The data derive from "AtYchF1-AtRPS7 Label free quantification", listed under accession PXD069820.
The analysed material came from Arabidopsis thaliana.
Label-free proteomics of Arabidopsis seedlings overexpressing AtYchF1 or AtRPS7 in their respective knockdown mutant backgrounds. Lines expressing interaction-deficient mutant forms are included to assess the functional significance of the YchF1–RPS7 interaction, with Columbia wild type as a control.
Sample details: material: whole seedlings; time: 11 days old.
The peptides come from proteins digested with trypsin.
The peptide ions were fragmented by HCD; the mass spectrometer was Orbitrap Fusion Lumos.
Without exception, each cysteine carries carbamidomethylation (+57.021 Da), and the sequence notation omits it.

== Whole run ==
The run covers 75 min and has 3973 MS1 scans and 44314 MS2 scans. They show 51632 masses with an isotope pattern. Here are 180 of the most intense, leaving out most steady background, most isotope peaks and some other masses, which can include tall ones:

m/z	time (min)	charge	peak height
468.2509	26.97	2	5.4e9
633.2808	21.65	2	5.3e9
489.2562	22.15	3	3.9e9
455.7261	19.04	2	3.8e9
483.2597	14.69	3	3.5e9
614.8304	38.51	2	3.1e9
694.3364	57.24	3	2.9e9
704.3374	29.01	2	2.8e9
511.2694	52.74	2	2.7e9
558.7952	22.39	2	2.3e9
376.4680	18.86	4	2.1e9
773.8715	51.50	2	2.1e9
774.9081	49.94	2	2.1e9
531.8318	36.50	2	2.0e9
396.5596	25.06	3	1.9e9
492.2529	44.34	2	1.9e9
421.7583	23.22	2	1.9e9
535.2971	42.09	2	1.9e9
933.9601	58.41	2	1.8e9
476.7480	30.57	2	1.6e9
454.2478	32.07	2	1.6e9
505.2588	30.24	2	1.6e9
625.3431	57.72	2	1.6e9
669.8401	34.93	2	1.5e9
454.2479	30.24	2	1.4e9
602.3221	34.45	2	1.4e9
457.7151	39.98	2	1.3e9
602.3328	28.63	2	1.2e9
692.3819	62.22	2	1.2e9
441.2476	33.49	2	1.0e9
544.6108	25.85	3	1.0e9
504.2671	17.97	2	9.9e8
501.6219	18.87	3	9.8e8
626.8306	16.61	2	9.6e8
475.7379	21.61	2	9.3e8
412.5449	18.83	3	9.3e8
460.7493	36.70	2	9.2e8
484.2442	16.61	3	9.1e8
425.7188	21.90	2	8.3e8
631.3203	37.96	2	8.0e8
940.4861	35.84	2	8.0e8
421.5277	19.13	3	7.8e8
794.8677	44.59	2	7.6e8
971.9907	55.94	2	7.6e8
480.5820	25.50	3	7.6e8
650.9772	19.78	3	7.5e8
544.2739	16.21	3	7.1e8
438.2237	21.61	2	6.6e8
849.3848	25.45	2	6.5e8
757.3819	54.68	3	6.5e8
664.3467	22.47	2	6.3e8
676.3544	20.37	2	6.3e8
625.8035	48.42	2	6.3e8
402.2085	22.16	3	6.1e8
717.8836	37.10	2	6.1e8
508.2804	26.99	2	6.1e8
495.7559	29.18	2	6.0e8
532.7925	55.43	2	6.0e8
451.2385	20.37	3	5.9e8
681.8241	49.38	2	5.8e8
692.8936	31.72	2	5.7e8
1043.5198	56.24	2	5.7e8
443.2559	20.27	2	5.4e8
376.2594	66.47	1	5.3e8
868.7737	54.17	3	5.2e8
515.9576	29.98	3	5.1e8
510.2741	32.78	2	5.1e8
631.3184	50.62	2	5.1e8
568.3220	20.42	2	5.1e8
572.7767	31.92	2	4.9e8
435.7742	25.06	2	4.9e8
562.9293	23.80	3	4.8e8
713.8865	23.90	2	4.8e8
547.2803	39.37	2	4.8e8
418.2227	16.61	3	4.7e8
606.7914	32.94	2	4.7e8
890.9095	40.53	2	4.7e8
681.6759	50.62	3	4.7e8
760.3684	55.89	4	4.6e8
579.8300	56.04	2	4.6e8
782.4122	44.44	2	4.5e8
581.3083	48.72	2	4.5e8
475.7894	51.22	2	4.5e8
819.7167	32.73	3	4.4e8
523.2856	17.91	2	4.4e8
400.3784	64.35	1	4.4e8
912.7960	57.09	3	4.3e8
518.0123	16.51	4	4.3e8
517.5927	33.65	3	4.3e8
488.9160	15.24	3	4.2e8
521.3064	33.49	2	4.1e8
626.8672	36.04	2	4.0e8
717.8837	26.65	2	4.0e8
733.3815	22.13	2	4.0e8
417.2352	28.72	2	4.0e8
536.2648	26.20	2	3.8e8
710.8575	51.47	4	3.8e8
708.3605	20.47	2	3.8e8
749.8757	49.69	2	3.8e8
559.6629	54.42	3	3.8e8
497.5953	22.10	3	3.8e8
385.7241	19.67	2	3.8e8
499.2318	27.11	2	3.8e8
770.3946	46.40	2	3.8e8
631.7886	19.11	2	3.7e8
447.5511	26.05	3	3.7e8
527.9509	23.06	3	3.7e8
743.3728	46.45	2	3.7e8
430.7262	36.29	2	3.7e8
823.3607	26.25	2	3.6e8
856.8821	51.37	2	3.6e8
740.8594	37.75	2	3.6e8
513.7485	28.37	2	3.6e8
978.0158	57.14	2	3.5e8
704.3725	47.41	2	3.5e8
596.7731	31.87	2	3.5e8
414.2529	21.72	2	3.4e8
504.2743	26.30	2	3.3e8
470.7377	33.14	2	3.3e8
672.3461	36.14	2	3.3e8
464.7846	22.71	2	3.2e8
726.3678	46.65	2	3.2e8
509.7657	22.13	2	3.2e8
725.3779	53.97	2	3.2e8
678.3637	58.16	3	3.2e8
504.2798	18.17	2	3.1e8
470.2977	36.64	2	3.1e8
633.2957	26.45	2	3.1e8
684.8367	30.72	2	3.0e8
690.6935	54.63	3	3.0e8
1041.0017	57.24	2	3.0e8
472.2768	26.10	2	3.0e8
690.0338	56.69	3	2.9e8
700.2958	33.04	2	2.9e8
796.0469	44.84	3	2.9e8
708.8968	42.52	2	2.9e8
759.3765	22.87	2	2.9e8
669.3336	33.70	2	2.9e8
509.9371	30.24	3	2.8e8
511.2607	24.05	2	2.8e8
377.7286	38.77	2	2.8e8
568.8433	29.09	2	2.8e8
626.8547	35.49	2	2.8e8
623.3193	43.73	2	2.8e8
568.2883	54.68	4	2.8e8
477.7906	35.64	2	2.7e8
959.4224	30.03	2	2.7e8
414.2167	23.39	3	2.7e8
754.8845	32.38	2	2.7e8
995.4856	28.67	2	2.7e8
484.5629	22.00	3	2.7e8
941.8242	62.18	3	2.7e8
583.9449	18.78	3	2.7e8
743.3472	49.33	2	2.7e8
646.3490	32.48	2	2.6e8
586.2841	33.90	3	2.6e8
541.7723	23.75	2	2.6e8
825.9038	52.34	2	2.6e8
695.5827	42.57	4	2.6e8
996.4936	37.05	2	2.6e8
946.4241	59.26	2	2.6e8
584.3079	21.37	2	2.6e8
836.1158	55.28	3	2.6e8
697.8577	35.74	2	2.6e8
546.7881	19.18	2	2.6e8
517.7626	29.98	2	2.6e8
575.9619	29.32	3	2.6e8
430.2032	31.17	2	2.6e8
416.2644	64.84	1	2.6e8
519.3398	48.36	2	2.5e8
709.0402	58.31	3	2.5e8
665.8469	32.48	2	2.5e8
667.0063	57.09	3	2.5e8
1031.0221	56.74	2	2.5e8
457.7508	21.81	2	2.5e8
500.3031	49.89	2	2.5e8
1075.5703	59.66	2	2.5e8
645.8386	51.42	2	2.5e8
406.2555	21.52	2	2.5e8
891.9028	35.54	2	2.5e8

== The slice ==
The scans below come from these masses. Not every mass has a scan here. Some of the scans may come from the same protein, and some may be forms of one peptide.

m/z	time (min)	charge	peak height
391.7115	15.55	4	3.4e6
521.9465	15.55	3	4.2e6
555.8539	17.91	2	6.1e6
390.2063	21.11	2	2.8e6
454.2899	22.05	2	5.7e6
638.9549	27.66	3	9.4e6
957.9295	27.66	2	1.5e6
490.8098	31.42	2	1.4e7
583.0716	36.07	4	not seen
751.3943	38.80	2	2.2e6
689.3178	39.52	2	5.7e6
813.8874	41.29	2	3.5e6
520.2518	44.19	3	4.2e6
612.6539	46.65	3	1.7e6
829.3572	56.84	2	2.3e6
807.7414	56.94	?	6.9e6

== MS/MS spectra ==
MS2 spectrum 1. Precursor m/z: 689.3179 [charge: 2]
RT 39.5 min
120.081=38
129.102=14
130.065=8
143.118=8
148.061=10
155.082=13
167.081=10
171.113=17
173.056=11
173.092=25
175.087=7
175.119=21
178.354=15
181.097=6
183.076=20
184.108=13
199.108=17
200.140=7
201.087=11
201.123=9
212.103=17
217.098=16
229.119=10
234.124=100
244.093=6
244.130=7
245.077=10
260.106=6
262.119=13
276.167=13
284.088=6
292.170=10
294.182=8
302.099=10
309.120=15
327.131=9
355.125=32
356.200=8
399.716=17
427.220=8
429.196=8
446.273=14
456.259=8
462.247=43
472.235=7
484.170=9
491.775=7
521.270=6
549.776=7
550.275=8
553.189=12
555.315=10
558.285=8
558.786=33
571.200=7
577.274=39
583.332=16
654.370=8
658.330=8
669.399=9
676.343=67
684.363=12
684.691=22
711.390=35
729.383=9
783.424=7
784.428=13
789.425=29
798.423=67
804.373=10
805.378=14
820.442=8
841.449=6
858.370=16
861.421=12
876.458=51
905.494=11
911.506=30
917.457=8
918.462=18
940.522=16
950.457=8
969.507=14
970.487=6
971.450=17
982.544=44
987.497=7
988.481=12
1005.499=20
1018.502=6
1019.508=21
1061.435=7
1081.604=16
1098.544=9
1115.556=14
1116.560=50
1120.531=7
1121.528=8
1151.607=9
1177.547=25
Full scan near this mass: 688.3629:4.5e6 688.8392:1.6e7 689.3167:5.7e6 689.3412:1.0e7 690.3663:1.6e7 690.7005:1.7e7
Annotated peaks: 173.092: a2 | 175.119: y1 | 183.076: b2-H2O | 201.087: b2 | 244.093: internal-AGD | 276.167: y2 | 284.088: internal-GDE-H2O | 302.099: internal-GDE | 355.125: b4-H2O | 462.247: y3 | 484.170: b5-H2O | 571.200: b6-H2O | 577.274: y4 | 658.330: y5-H2O | 676.343: y5 | 789.425: y6 | 876.458: y7 | 987.497: y8-H2O | 988.481: y8-NH3 | 1005.499: y8 | 1120.531: y9 | 1121.528: y9 isotope | 1177.547: y10
Call: EAGDESIVDWTR
ID confidence: confident, 99%
Lower-ranked matches: nothing close

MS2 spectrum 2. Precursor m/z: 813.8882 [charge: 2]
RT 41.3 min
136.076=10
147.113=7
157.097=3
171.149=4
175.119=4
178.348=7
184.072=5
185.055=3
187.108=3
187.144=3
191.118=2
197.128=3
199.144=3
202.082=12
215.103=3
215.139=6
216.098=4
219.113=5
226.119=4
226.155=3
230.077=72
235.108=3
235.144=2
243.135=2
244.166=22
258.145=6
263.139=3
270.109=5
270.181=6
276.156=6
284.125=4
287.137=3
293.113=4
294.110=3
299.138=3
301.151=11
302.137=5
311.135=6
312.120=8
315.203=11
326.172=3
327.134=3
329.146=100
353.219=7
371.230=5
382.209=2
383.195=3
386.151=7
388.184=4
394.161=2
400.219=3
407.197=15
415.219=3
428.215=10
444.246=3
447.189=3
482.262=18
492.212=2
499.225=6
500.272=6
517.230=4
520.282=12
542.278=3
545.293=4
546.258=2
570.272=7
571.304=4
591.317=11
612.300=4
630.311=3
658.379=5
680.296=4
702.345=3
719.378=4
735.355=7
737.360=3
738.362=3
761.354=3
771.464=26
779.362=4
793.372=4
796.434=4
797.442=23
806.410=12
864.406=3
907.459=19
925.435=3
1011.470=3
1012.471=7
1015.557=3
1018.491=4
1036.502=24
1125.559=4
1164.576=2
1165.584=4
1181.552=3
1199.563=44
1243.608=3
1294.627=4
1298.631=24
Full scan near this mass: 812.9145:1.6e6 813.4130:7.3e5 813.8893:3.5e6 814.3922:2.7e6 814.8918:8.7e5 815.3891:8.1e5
Annotated peaks: 136.076: Y immonium | 147.113: y1 | 171.149: internal-VV-CO | 187.108: internal-DV-CO | 199.144: internal-VV | 202.082: a2 | 215.103: internal-DV | 216.098: internal-SQ | 230.077: b2 | 235.144: internal-VY-CO | 258.145: y2-H2O | 263.139: internal-VY | 276.156: y2 | 287.137: internal-SQA | 293.113: internal-YE | 301.151: a3 | 311.135: b3-H2O | 312.120: b3-NH3 | 329.146: b3 | 388.184: internal-TSQA | 394.161: internal-YET | 400.219: a4 | 407.197: y3 | 428.215: b4 | 520.282: y4 | 591.317: y5 | 702.345: y6-NH3 | 719.378: y6 | 806.410: y7 | 907.459: y8 | 1018.491: y9-H2O | 1036.502: y9 | 1181.552: y10-H2O | 1199.563: y10 | 1298.631: y11
Call: NDVVYETSQALMEK
ID confidence: confident, 99%
Lower-ranked matches: nothing close

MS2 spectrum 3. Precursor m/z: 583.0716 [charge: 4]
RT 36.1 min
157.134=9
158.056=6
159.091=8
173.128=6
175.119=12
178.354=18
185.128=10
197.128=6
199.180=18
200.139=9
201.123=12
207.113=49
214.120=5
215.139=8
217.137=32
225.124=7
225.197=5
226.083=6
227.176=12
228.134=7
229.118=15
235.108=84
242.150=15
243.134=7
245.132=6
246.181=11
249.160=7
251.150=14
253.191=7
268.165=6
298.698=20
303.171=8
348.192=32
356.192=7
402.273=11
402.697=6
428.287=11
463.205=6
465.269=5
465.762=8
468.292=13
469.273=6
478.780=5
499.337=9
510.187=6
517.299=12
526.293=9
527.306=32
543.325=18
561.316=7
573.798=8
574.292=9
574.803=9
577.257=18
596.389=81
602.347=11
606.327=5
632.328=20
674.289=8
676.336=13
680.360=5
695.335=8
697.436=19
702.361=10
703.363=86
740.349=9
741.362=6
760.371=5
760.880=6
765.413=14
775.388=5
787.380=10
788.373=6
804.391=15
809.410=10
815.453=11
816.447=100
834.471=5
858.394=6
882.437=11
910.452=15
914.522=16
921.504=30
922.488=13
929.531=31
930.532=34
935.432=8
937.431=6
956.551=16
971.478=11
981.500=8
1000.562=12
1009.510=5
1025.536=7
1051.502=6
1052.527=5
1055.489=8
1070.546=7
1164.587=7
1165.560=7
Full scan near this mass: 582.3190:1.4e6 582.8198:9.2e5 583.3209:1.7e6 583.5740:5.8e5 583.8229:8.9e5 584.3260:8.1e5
Annotated peaks: 225.124: b2-NH3 | 242.150: b2 | 298.698: y5++ | 356.192: b3 | 469.273: b4 | 499.337: y4 | 527.306: y9++ | 596.389: y5 | 697.436: y6 | 703.363: b13++ | 760.371: b14++ | 760.880: b14++ isotope | 922.488: y17-NH3++
Call: LQNLAGQHSDVLENLTPPVRK
ID confidence: probable, 90%
Lower-ranked matches: nothing close
Likely interfering peptide: YAILADDGVVK, charge 2, m/z 582.32; its peaks: 235.108: b2 | 246.181: y2 | 348.192: b3 | 402.273: y4 | 517.299: y5 | 632.328: y6 | 816.447: y8 | 929.531: y9 | 1000.562: y10

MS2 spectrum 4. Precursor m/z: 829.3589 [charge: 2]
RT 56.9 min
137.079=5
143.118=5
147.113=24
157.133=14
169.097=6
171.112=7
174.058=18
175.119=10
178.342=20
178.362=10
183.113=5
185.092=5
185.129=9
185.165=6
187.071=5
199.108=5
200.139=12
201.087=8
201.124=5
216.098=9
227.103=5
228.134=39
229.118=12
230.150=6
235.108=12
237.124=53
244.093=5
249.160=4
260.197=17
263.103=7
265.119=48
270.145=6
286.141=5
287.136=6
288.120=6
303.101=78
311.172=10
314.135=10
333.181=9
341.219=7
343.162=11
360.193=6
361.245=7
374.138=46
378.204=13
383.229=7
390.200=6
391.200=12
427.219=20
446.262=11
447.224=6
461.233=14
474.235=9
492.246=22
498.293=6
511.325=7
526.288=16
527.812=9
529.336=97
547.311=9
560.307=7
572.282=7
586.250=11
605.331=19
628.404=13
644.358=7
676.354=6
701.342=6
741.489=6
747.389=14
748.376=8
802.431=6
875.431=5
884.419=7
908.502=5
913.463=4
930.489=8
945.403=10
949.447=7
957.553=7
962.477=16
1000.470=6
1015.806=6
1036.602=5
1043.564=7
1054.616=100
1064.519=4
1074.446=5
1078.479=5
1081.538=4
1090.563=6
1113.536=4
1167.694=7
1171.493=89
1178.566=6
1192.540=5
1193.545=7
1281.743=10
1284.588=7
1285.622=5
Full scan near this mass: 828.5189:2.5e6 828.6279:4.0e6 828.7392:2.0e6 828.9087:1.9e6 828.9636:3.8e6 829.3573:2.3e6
Annotated peaks: 174.058: b1 | 175.119: y1 | 303.101: b2 | 374.138: b3 | 572.282: y4 | 586.250: y9++ | 945.403: y7 | 1074.446: y8 | 1171.493: y9 | 1284.588: y10
Call: (+42.01)-MEALPEDEEYSFR
ID confidence: confident, 99%
Lower-ranked matches: nothing close

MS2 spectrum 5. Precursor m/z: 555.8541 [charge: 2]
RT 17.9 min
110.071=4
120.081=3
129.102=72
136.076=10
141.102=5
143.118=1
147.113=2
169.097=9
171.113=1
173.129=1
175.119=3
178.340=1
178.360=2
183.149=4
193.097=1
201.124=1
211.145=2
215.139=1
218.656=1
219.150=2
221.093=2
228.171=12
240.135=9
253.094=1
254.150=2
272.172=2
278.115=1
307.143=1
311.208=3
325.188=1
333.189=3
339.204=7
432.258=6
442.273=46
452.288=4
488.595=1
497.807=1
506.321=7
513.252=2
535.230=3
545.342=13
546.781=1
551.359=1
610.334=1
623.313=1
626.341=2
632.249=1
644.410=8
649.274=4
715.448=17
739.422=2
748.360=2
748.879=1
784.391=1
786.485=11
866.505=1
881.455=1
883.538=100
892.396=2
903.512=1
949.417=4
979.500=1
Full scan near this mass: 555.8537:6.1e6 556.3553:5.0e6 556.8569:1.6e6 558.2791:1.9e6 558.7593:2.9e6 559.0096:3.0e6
Annotated peaks: 141.102: internal-PA-CO | 143.118: internal-AV-CO | 169.097: internal-PA | 171.113: internal-AV | 175.119: y1 | 211.145: b2-NH3 | 228.171: b2 | 240.135: internal-PAA | 333.189: y3 | 339.204: internal-PAAV | 432.258: y4 | 442.273: y9++ | 452.288: internal-PAAVI | 497.807: y10-NH3++ | 506.321: y10++ | 545.342: y5 | 551.359: internal-PAAVIV | 644.410: y6 | 715.448: y7 | 786.485: y8 | 866.505: y9-NH3 | 883.538: y9
Call: VKPAAVIVGTR
ID confidence: confident, 99%
Lower-ranked matches: nothing close

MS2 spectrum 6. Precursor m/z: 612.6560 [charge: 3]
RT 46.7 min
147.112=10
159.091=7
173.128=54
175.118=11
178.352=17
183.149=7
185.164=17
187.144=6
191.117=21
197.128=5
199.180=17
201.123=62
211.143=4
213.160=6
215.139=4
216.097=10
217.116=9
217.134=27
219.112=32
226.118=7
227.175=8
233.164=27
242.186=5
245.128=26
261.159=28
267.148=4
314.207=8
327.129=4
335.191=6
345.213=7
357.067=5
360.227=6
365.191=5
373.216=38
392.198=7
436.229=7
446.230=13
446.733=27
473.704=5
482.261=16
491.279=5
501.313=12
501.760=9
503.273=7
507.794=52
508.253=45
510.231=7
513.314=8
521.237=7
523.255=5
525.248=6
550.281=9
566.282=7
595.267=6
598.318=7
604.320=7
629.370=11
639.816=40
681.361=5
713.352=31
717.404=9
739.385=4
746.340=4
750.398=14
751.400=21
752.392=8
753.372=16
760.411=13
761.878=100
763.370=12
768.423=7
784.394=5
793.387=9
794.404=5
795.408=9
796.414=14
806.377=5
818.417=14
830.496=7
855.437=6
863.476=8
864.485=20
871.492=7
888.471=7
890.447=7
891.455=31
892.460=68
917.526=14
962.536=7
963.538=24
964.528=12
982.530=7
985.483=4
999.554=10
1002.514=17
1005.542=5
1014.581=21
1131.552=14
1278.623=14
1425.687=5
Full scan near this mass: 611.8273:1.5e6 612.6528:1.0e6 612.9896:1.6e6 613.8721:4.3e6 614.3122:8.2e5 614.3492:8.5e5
Annotated peaks: 173.128: a2 | 175.118: y1 | 201.123: b2 | 314.207: b3 | 373.216: y3 | 392.198: internal-PFF | 436.229: y7-NH3++ | 501.313: y4 | 501.760: y8++ | 508.253: y12+++ | 521.237: internal-PFFE | 566.282: y9++ | 629.370: y5 | 639.816: y10++ | 713.352: y11++ | 760.411: y6 | 761.878: y12++ | 818.417: y13++ | 888.471: y7 | 985.483: y8-NH3 | 1002.514: y8 | 1131.552: y9 | 1278.623: y10 | 1425.687: y11
Call: SIIPFFENQMQKPTR
ID confidence: confident, 99%
Lower-ranked matches: nothing close

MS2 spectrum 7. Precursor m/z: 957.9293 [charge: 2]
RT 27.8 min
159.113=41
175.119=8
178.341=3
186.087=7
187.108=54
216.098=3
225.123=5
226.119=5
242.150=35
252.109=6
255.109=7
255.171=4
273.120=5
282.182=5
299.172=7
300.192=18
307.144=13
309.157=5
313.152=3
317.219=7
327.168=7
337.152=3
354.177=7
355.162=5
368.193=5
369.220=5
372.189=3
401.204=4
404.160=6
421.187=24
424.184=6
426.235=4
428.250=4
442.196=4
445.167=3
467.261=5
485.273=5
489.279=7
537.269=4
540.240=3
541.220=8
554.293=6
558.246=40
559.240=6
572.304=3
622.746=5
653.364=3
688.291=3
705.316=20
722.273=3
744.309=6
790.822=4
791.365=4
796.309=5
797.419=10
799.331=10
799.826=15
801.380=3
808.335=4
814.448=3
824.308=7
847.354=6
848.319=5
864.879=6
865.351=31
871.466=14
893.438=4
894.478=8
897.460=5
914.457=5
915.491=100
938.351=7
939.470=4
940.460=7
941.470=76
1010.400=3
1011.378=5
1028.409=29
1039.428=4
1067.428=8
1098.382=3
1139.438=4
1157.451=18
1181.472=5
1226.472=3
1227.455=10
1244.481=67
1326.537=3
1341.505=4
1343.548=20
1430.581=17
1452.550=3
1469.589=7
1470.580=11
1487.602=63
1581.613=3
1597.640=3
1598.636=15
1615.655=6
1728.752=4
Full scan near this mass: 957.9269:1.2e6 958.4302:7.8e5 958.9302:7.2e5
Annotated peaks: 159.113: a2 | 186.087: internal-QG | 187.108: b2 | 242.150: internal-LQ | 252.109: internal-HN | 255.109: internal-QGS-H2O | 273.120: internal-QGS | 282.182: b3-H2O | 299.172: internal-LQG | 300.192: b3 | 307.144: y2 | 372.189: internal-QGSV | 404.160: y3-NH3 | 421.187: y3 | 428.250: b4 | 445.167: internal-CFH | 467.261: b5-H2O | 485.273: b5 | 541.220: y4-NH3 | 554.293: b6-H2O | 558.246: y4 | 572.304: b6 | 622.746: y9++ | 653.364: b7-H2O | 688.291: y5-NH3 | 705.316: y5 | 744.309: y12++ | 799.331: y13-H2O++ | 799.826: y13-NH3++ | 808.335: y13++ | 848.319: y6-NH3 | 864.879: y14++ | 865.351: y6 | 1011.378: y7-NH3 | 1028.409: y7 | 1139.438: y8-H2O | 1157.451: y8 | 1226.472: y9-H2O | 1227.455: y9-NH3 | 1244.481: y9 | 1326.537: y10-NH3 | 1343.548: y10 | 1430.581: y11 | 1469.589: y12-H2O | 1470.580: y12-NH3 | 1487.602: y12 | 1598.636: y13-NH3 | 1615.655: y13 | 1728.752: y14
Call: SVLQGSVSEYCFHNCK
ID confidence: confident, 99%
Lower-ranked matches: nothing close

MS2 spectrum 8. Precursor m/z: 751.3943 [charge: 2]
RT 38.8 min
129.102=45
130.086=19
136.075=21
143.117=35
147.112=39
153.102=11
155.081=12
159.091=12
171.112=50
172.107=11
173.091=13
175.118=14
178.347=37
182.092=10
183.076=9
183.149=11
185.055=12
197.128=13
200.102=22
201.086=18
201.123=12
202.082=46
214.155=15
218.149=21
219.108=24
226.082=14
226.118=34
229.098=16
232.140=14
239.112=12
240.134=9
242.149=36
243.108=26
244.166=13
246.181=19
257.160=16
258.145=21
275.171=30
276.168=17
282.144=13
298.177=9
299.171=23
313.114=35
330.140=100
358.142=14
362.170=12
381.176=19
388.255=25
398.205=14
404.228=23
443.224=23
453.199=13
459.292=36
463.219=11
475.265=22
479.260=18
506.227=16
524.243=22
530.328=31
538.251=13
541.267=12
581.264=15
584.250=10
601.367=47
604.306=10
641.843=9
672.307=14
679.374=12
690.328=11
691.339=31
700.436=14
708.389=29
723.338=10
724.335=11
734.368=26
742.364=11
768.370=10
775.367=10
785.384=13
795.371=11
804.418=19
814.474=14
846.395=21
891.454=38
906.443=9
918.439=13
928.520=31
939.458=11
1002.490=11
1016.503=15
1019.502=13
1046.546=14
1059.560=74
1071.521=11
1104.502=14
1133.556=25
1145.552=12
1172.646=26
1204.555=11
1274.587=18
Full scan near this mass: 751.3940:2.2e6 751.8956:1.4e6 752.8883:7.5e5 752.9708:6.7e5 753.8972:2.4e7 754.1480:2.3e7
Annotated peaks: 129.102: y1-H2O | 130.086: y1-NH3 | 147.112: y1 | 185.055: b2-NH3 | 202.082: b2 | 242.149: internal-VAA | 257.160: y2-H2O | 258.145: y2-NH3 | 275.171: y2 | 313.114: b3-NH3 | 330.140: b3 | 388.255: y3 | 443.224: b4 | 459.292: y4 | 530.328: y5 | 601.367: y6 | 700.436: y7 | 814.474: y8 | 928.520: y9 | 1059.560: y10 | 1172.646: y11
Call: SNQIMNNVAAAIQK
ID confidence: confident, 99%
Lower-ranked matches: nothing close

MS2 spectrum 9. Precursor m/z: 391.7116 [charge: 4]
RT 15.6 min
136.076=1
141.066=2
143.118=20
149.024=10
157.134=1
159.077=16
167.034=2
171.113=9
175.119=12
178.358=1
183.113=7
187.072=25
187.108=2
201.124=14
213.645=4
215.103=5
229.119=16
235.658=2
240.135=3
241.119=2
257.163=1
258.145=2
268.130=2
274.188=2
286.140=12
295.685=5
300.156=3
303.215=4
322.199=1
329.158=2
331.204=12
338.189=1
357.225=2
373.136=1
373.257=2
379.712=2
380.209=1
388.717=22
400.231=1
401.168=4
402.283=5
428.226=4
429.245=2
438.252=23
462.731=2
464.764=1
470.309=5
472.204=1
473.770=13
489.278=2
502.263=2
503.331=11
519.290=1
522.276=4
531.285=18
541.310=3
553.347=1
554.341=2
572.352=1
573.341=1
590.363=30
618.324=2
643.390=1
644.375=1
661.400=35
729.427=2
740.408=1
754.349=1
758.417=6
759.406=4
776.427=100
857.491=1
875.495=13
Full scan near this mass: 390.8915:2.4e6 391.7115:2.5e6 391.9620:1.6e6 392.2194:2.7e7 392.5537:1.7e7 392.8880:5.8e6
Annotated peaks: 329.158: b3 | 400.231: a4 | 428.226: b4 | 462.731: y9++ | 502.263: y5 | 541.310: b5 | 754.349: y7
Call: GRDVIVAVDHGPNSK
ID confidence: probable, 90%
Lower-ranked matches: nothing close
Likely interfering peptide: IDAVDASTVKR, charge 3, m/z 392.22; its peaks: 175.119: y1 | 229.119: b2 | 300.156: b3 | 303.215: y2 | 402.283: y3 | 503.331: y4 | 590.363: y5 | 661.400: y6 | 776.427: y7 | 875.495: y8

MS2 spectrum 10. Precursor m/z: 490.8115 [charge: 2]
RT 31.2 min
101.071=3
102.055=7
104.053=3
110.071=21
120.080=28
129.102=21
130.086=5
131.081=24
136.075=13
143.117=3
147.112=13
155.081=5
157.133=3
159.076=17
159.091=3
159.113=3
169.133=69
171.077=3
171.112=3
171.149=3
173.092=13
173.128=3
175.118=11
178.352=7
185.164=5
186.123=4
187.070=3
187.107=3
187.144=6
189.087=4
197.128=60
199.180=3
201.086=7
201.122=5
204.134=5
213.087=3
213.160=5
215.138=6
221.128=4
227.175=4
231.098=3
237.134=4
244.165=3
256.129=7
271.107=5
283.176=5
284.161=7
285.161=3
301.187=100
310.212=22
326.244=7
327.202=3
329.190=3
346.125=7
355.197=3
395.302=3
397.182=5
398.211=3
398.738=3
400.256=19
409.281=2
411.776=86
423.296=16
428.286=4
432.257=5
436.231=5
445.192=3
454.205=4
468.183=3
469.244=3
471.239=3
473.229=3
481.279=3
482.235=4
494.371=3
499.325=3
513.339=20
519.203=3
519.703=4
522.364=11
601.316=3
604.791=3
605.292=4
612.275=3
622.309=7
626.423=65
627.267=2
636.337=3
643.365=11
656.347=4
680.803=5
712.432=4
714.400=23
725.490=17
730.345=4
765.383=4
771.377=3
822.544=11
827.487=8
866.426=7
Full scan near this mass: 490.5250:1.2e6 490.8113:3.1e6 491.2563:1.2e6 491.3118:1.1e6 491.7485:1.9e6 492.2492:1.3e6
Annotated peaks: 129.102: y1-H2O | 130.086: y1-NH3 | 131.081: a2 | 147.112: y1 | 155.081: internal-PG | 159.076: b2 | 169.133: internal-PV-CO | 185.164: internal-VI-CO | 186.123: y2-H2O | 187.107: y2-NH3 | 197.128: internal-PV | 199.180: internal-II-CO | 204.134: y2 | 213.160: internal-VI | 227.175: internal-II | 256.129: b3 | 283.176: y3-H2O | 284.161: y3-NH3 | 301.187: y3 | 310.212: internal-PVI | 326.244: internal-VII | 327.202: a4 | 355.197: b4 | 400.256: y4 | 411.776: y8++ | 423.296: internal-PVII | 513.339: y5 | 522.364: internal-PVIIV | 626.423: y6 | 725.490: y7 | 822.544: y8
Call: SAPVIIVPGK
ID confidence: confident, 99%
Lower-ranked matches: nothing close

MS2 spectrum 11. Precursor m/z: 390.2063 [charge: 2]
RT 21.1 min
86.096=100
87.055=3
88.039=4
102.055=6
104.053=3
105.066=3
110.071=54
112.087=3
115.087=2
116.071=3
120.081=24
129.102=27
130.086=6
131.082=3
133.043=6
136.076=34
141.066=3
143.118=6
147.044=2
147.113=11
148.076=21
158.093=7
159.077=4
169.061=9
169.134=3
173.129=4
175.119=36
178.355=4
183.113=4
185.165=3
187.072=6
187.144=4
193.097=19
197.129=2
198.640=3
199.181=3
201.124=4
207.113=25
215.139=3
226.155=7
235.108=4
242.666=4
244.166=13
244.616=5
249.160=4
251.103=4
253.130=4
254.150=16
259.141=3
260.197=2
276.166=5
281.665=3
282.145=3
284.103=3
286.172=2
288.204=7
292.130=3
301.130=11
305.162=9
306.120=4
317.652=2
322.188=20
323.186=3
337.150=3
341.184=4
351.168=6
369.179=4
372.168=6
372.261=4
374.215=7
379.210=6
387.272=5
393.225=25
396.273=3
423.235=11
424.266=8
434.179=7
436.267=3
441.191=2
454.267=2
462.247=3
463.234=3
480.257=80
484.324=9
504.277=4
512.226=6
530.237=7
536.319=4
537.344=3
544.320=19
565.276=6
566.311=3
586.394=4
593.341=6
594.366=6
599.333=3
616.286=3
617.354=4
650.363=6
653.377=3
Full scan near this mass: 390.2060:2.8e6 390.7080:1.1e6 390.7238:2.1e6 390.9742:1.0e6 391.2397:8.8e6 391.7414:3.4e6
Annotated peaks: 86.096: L/I immonium | 102.055: a1 | 112.087: R-NH3 immonium | 120.081: F immonium | 158.093: y1-NH3 | 159.077: a2 | 169.061: b2-H2O | 175.119: y1 | 187.072: b2 | 282.145: b3-H2O | 305.162: y2-NH3 | 322.188: y2 | 369.179: b4-H2O | 393.225: y3 | 462.247: y4-H2O | 463.234: y4-NH3 | 480.257: y4 | 593.341: y5 | 650.363: y6
Call: EGISAFR
ID confidence: confident, 99%
Lower-ranked matches: nothing close

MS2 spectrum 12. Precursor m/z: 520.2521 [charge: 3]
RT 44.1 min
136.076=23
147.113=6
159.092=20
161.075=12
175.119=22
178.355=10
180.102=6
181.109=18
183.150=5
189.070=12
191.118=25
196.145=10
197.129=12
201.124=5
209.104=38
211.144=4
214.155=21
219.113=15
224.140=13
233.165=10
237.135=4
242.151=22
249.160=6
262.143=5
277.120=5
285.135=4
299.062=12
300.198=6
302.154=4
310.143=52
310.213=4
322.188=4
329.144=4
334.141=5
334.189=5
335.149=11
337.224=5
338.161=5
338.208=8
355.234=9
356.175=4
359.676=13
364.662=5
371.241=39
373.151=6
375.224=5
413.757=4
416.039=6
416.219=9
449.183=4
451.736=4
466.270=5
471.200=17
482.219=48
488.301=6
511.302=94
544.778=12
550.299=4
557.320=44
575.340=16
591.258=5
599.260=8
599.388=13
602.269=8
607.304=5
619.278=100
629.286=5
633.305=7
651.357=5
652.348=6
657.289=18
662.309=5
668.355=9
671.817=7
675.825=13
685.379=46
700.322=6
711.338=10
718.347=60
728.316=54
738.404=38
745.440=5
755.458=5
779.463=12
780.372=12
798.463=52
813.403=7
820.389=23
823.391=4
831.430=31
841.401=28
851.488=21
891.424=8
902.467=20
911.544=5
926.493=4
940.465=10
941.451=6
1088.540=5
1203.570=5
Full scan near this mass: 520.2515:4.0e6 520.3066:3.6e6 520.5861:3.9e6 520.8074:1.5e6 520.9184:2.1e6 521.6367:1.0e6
Annotated peaks: 159.092: W immonium | 175.119: y1 | 181.109: a2 | 191.118: internal-AF-CO | 209.104: b2 | 219.113: internal-AF | 237.135: internal-VH | 285.135: internal-HF | 310.143: y4++ | 329.144: b5++ | 334.141: internal-AFD | 335.149: y2 | 338.161: b3-H2O | 356.175: b3 | 359.676: y5++ | 364.662: b6++ | 373.151: internal-DWA | 416.219: y6++ | 449.183: internal-FDW | 451.736: y7++ | 471.200: b4 | 482.219: y3 | 544.778: y8++ | 619.278: y4 | 675.825: y10++ | 700.322: a6 | 711.338: y11++ | 718.347: y5 | 728.316: b6 | 813.403: a7 | 823.391: b7-H2O | 831.430: y6 | 841.401: b7 | 902.467: y7 | 940.465: b8 | 1088.540: y8 | 1203.570: y9
Call: HAFDWALVHFCR
ID confidence: confident, 99%
Lower-ranked matches: nothing close
Likely interfering peptide: QLIQWPVR, charge 2, m/z 520.31; its peaks: 242.151: b2 | 355.234: b3 | 371.241: y3 | 557.320: y4 | 685.379: y5 | 798.463: y6 | 911.544: y7

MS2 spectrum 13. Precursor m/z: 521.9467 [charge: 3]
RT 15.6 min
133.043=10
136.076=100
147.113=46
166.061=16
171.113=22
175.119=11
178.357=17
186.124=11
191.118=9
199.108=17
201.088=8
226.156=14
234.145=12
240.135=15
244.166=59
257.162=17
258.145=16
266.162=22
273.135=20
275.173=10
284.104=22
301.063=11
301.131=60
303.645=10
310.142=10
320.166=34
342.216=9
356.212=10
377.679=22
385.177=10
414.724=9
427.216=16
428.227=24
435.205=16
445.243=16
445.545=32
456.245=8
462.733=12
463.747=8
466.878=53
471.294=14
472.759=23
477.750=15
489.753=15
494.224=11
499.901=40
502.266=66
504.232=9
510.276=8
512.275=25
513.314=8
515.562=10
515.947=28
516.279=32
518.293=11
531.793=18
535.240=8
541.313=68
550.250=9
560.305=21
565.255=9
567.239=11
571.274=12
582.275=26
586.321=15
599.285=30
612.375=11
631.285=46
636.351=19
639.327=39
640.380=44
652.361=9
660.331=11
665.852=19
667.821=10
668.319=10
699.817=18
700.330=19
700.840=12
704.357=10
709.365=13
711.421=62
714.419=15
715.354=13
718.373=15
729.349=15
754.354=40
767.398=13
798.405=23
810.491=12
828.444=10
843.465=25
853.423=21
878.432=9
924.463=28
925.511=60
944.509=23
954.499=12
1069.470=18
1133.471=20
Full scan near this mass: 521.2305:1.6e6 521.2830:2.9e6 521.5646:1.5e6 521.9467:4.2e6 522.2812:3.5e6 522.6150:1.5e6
The same neutral mass as scan 9, at another charge and at about the same time. Recurring here: scan 9's b4, b5, y5, y7 and y9++.
Annotated peaks: 147.113: y1 | 234.145: y2 | 320.166: y6++ | 356.212: b7++ | 377.679: y7++ | 427.216: y8++ | 428.227: b4 | 445.243: y4 | 462.733: y9++ | 502.266: y5 | 512.275: y10++ | 515.947: precursor-H2O+++ | 516.279: precursor-NH3+++ | 531.793: b10++ | 541.313: b5 | 560.305: b11++ | 639.327: y6 | 640.380: b6 | 665.852: b13++ | 709.365: b14++ | 711.421: b7 | 754.354: y7 | 810.491: b8 | 853.423: y8 | 924.463: y9 | 925.511: b9
Call: GRDVIVAVDHGPNSK
ID confidence: confident, 99%
Lower-ranked matches: nothing close
Likely interfering peptide: YHKPCM(+15.99)FFCQK, charge 3, m/z 521.23; its peaks: 275.173: y2 | 301.131: b2 | 435.205: y3 | 582.275: y4 | 729.349: y5 | 1133.471: y8

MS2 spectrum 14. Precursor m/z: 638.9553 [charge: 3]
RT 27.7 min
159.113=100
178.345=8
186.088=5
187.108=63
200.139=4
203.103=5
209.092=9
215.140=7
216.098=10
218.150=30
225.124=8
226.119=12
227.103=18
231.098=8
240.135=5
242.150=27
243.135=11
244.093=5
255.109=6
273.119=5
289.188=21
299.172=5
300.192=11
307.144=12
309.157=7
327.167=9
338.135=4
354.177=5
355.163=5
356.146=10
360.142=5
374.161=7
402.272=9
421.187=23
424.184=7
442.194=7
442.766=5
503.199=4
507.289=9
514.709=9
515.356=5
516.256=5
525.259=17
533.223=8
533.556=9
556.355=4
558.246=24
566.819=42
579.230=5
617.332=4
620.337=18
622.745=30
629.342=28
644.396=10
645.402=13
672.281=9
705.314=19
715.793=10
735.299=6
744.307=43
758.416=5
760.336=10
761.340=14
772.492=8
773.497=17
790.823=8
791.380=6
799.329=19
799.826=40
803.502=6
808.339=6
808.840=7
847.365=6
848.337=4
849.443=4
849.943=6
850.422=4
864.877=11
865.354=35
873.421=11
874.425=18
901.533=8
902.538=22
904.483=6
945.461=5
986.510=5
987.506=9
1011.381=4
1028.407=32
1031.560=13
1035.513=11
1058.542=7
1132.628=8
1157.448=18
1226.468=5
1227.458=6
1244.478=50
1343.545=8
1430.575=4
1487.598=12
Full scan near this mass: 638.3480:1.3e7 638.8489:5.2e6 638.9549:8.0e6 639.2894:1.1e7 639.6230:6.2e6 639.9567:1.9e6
The same neutral mass as scan 7, in a different charge state and at about the same time. The peaks in common include that scan's y9, y9++, y10, y11, y12, y12++, y13++ and y14++.
Annotated peaks: 159.113: a2 | 186.088: internal-QG | 187.108: b2 | 242.150: internal-LQ | 255.109: internal-QGS-H2O | 273.119: internal-QGS | 299.172: internal-LQG | 300.192: b3 | 307.144: y2 | 421.187: y3 | 514.709: y7++ | 558.246: y4 | 579.230: y8++ | 622.745: y9++ | 672.281: y10++ | 705.314: y5 | 715.793: y11++ | 735.299: y12-H2O++ | 744.307: y12++ | 799.329: y13-H2O++ | 799.826: y13-NH3++ | 808.339: y13++ | 808.840: y13++ isotope | 864.877: y14++ | 865.354: y6 | 1011.381: y7-NH3 | 1028.407: y7 | 1157.448: y8 | 1226.468: y9-H2O | 1227.458: y9-NH3 | 1244.478: y9 | 1343.545: y10 | 1430.575: y11 | 1487.598: y12
Call: SVLQGSVSEYCFHNCK
ID confidence: confident, 99%
Lower-ranked matches: nothing close

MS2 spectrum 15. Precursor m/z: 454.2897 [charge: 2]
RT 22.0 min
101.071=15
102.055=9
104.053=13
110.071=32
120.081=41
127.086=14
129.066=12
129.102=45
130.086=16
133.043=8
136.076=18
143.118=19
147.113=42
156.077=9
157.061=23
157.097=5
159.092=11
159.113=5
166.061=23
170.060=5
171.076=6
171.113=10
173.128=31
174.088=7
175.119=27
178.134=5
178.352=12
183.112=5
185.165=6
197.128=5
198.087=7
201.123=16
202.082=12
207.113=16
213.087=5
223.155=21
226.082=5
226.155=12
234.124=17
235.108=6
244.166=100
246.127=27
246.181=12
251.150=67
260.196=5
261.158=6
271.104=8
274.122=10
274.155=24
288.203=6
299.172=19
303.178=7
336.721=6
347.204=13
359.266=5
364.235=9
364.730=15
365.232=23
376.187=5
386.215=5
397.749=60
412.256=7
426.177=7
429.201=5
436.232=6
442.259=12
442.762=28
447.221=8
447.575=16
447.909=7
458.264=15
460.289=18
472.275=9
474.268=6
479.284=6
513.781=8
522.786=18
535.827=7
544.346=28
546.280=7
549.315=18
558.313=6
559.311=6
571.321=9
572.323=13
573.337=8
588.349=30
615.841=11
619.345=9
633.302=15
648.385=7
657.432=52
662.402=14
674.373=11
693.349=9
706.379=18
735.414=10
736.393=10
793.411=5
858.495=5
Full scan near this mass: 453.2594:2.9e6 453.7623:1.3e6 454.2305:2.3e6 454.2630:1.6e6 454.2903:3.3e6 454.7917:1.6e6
Annotated peaks: 101.071: Q immonium | 110.071: H immonium | 129.102: y1-H2O | 130.086: y1-NH3 | 147.113: y1 | 223.155: a2 | 244.166: y4++ | 246.181: y2 | 251.150: b2 | 299.172: internal-IGQ | 359.266: y3 | 364.235: b3 | 397.749: y7++ | 412.256: internal-IGQL | 436.232: internal-HIGQ | 544.346: y5 | 549.315: b5 | 657.432: y6 | 662.402: b6
Call: LHIGQLVK
ID confidence: confident, 99%
Lower-ranked matches: nothing close
Likely interfering peptide: NSFSPDLK, charge 2, m/z 454.23; its peaks: 202.082: b2 | 260.196: y2 | 472.275: y4 | 559.311: y5 | 706.379: y6 | 793.411: y7

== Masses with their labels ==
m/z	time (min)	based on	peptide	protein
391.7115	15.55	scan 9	GRDVIVAVDHGPNSK	hypothetical protein (A0A178VRN2)
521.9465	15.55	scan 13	GRDVIVAVDHGPNSK	hypothetical protein (A0A178VRN2)
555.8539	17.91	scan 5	VKPAAVIVGTR	hypothetical protein (A0A178VRN2)
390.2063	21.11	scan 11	EGISAFR	Serine aminopeptidase S33 domain-containing protein (A0A654FDN1)
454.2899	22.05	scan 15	LHIGQLVK	SYP22
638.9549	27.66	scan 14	SVLQGSVSEYCFHNCK	hypothetical protein (A0A178VRN2)
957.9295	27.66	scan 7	SVLQGSVSEYCFHNCK	hypothetical protein (A0A178VRN2)
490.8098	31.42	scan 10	SAPVIIVPGK	hypothetical protein (A0A178VRN2)
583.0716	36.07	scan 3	LQNLAGQHSDVLENLTPPVRK	NAP1;2
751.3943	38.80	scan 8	SNQIMNNVAAAIQK	Serine aminopeptidase S33 domain-containing protein (A0A654FDN1)
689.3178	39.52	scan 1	EAGDESIVDWTR	hypothetical protein (A0A178VRN2)
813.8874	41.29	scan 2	NDVVYETSQALMEK	hypothetical protein (A0A178VRN2)
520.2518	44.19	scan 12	HAFDWALVHFCR	hypothetical protein (A0A178VRN2)
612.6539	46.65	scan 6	SIIPFFENQMQKPTR	FLK
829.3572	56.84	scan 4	(+42.01)-MEALPEDEEYSFR	hypothetical protein (A0A178VRN2)
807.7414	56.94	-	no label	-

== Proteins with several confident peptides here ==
- Scans 1, 2, 4, 5, 7, 9, 10, 12, 13 and 14: 8 peptides of hypothetical protein (At2g21620, A0A178VRN2). These scans cover residues 1-13, 39-65, 81-94, 127-137 and 144-181 of its 187 residues.
- Scans 8 and 11: 2 peptides of Serine aminopeptidase S33 domain-containing protein (At3g47590, A0A654FDN1). These scans cover residues 95-115 of its 309 residues.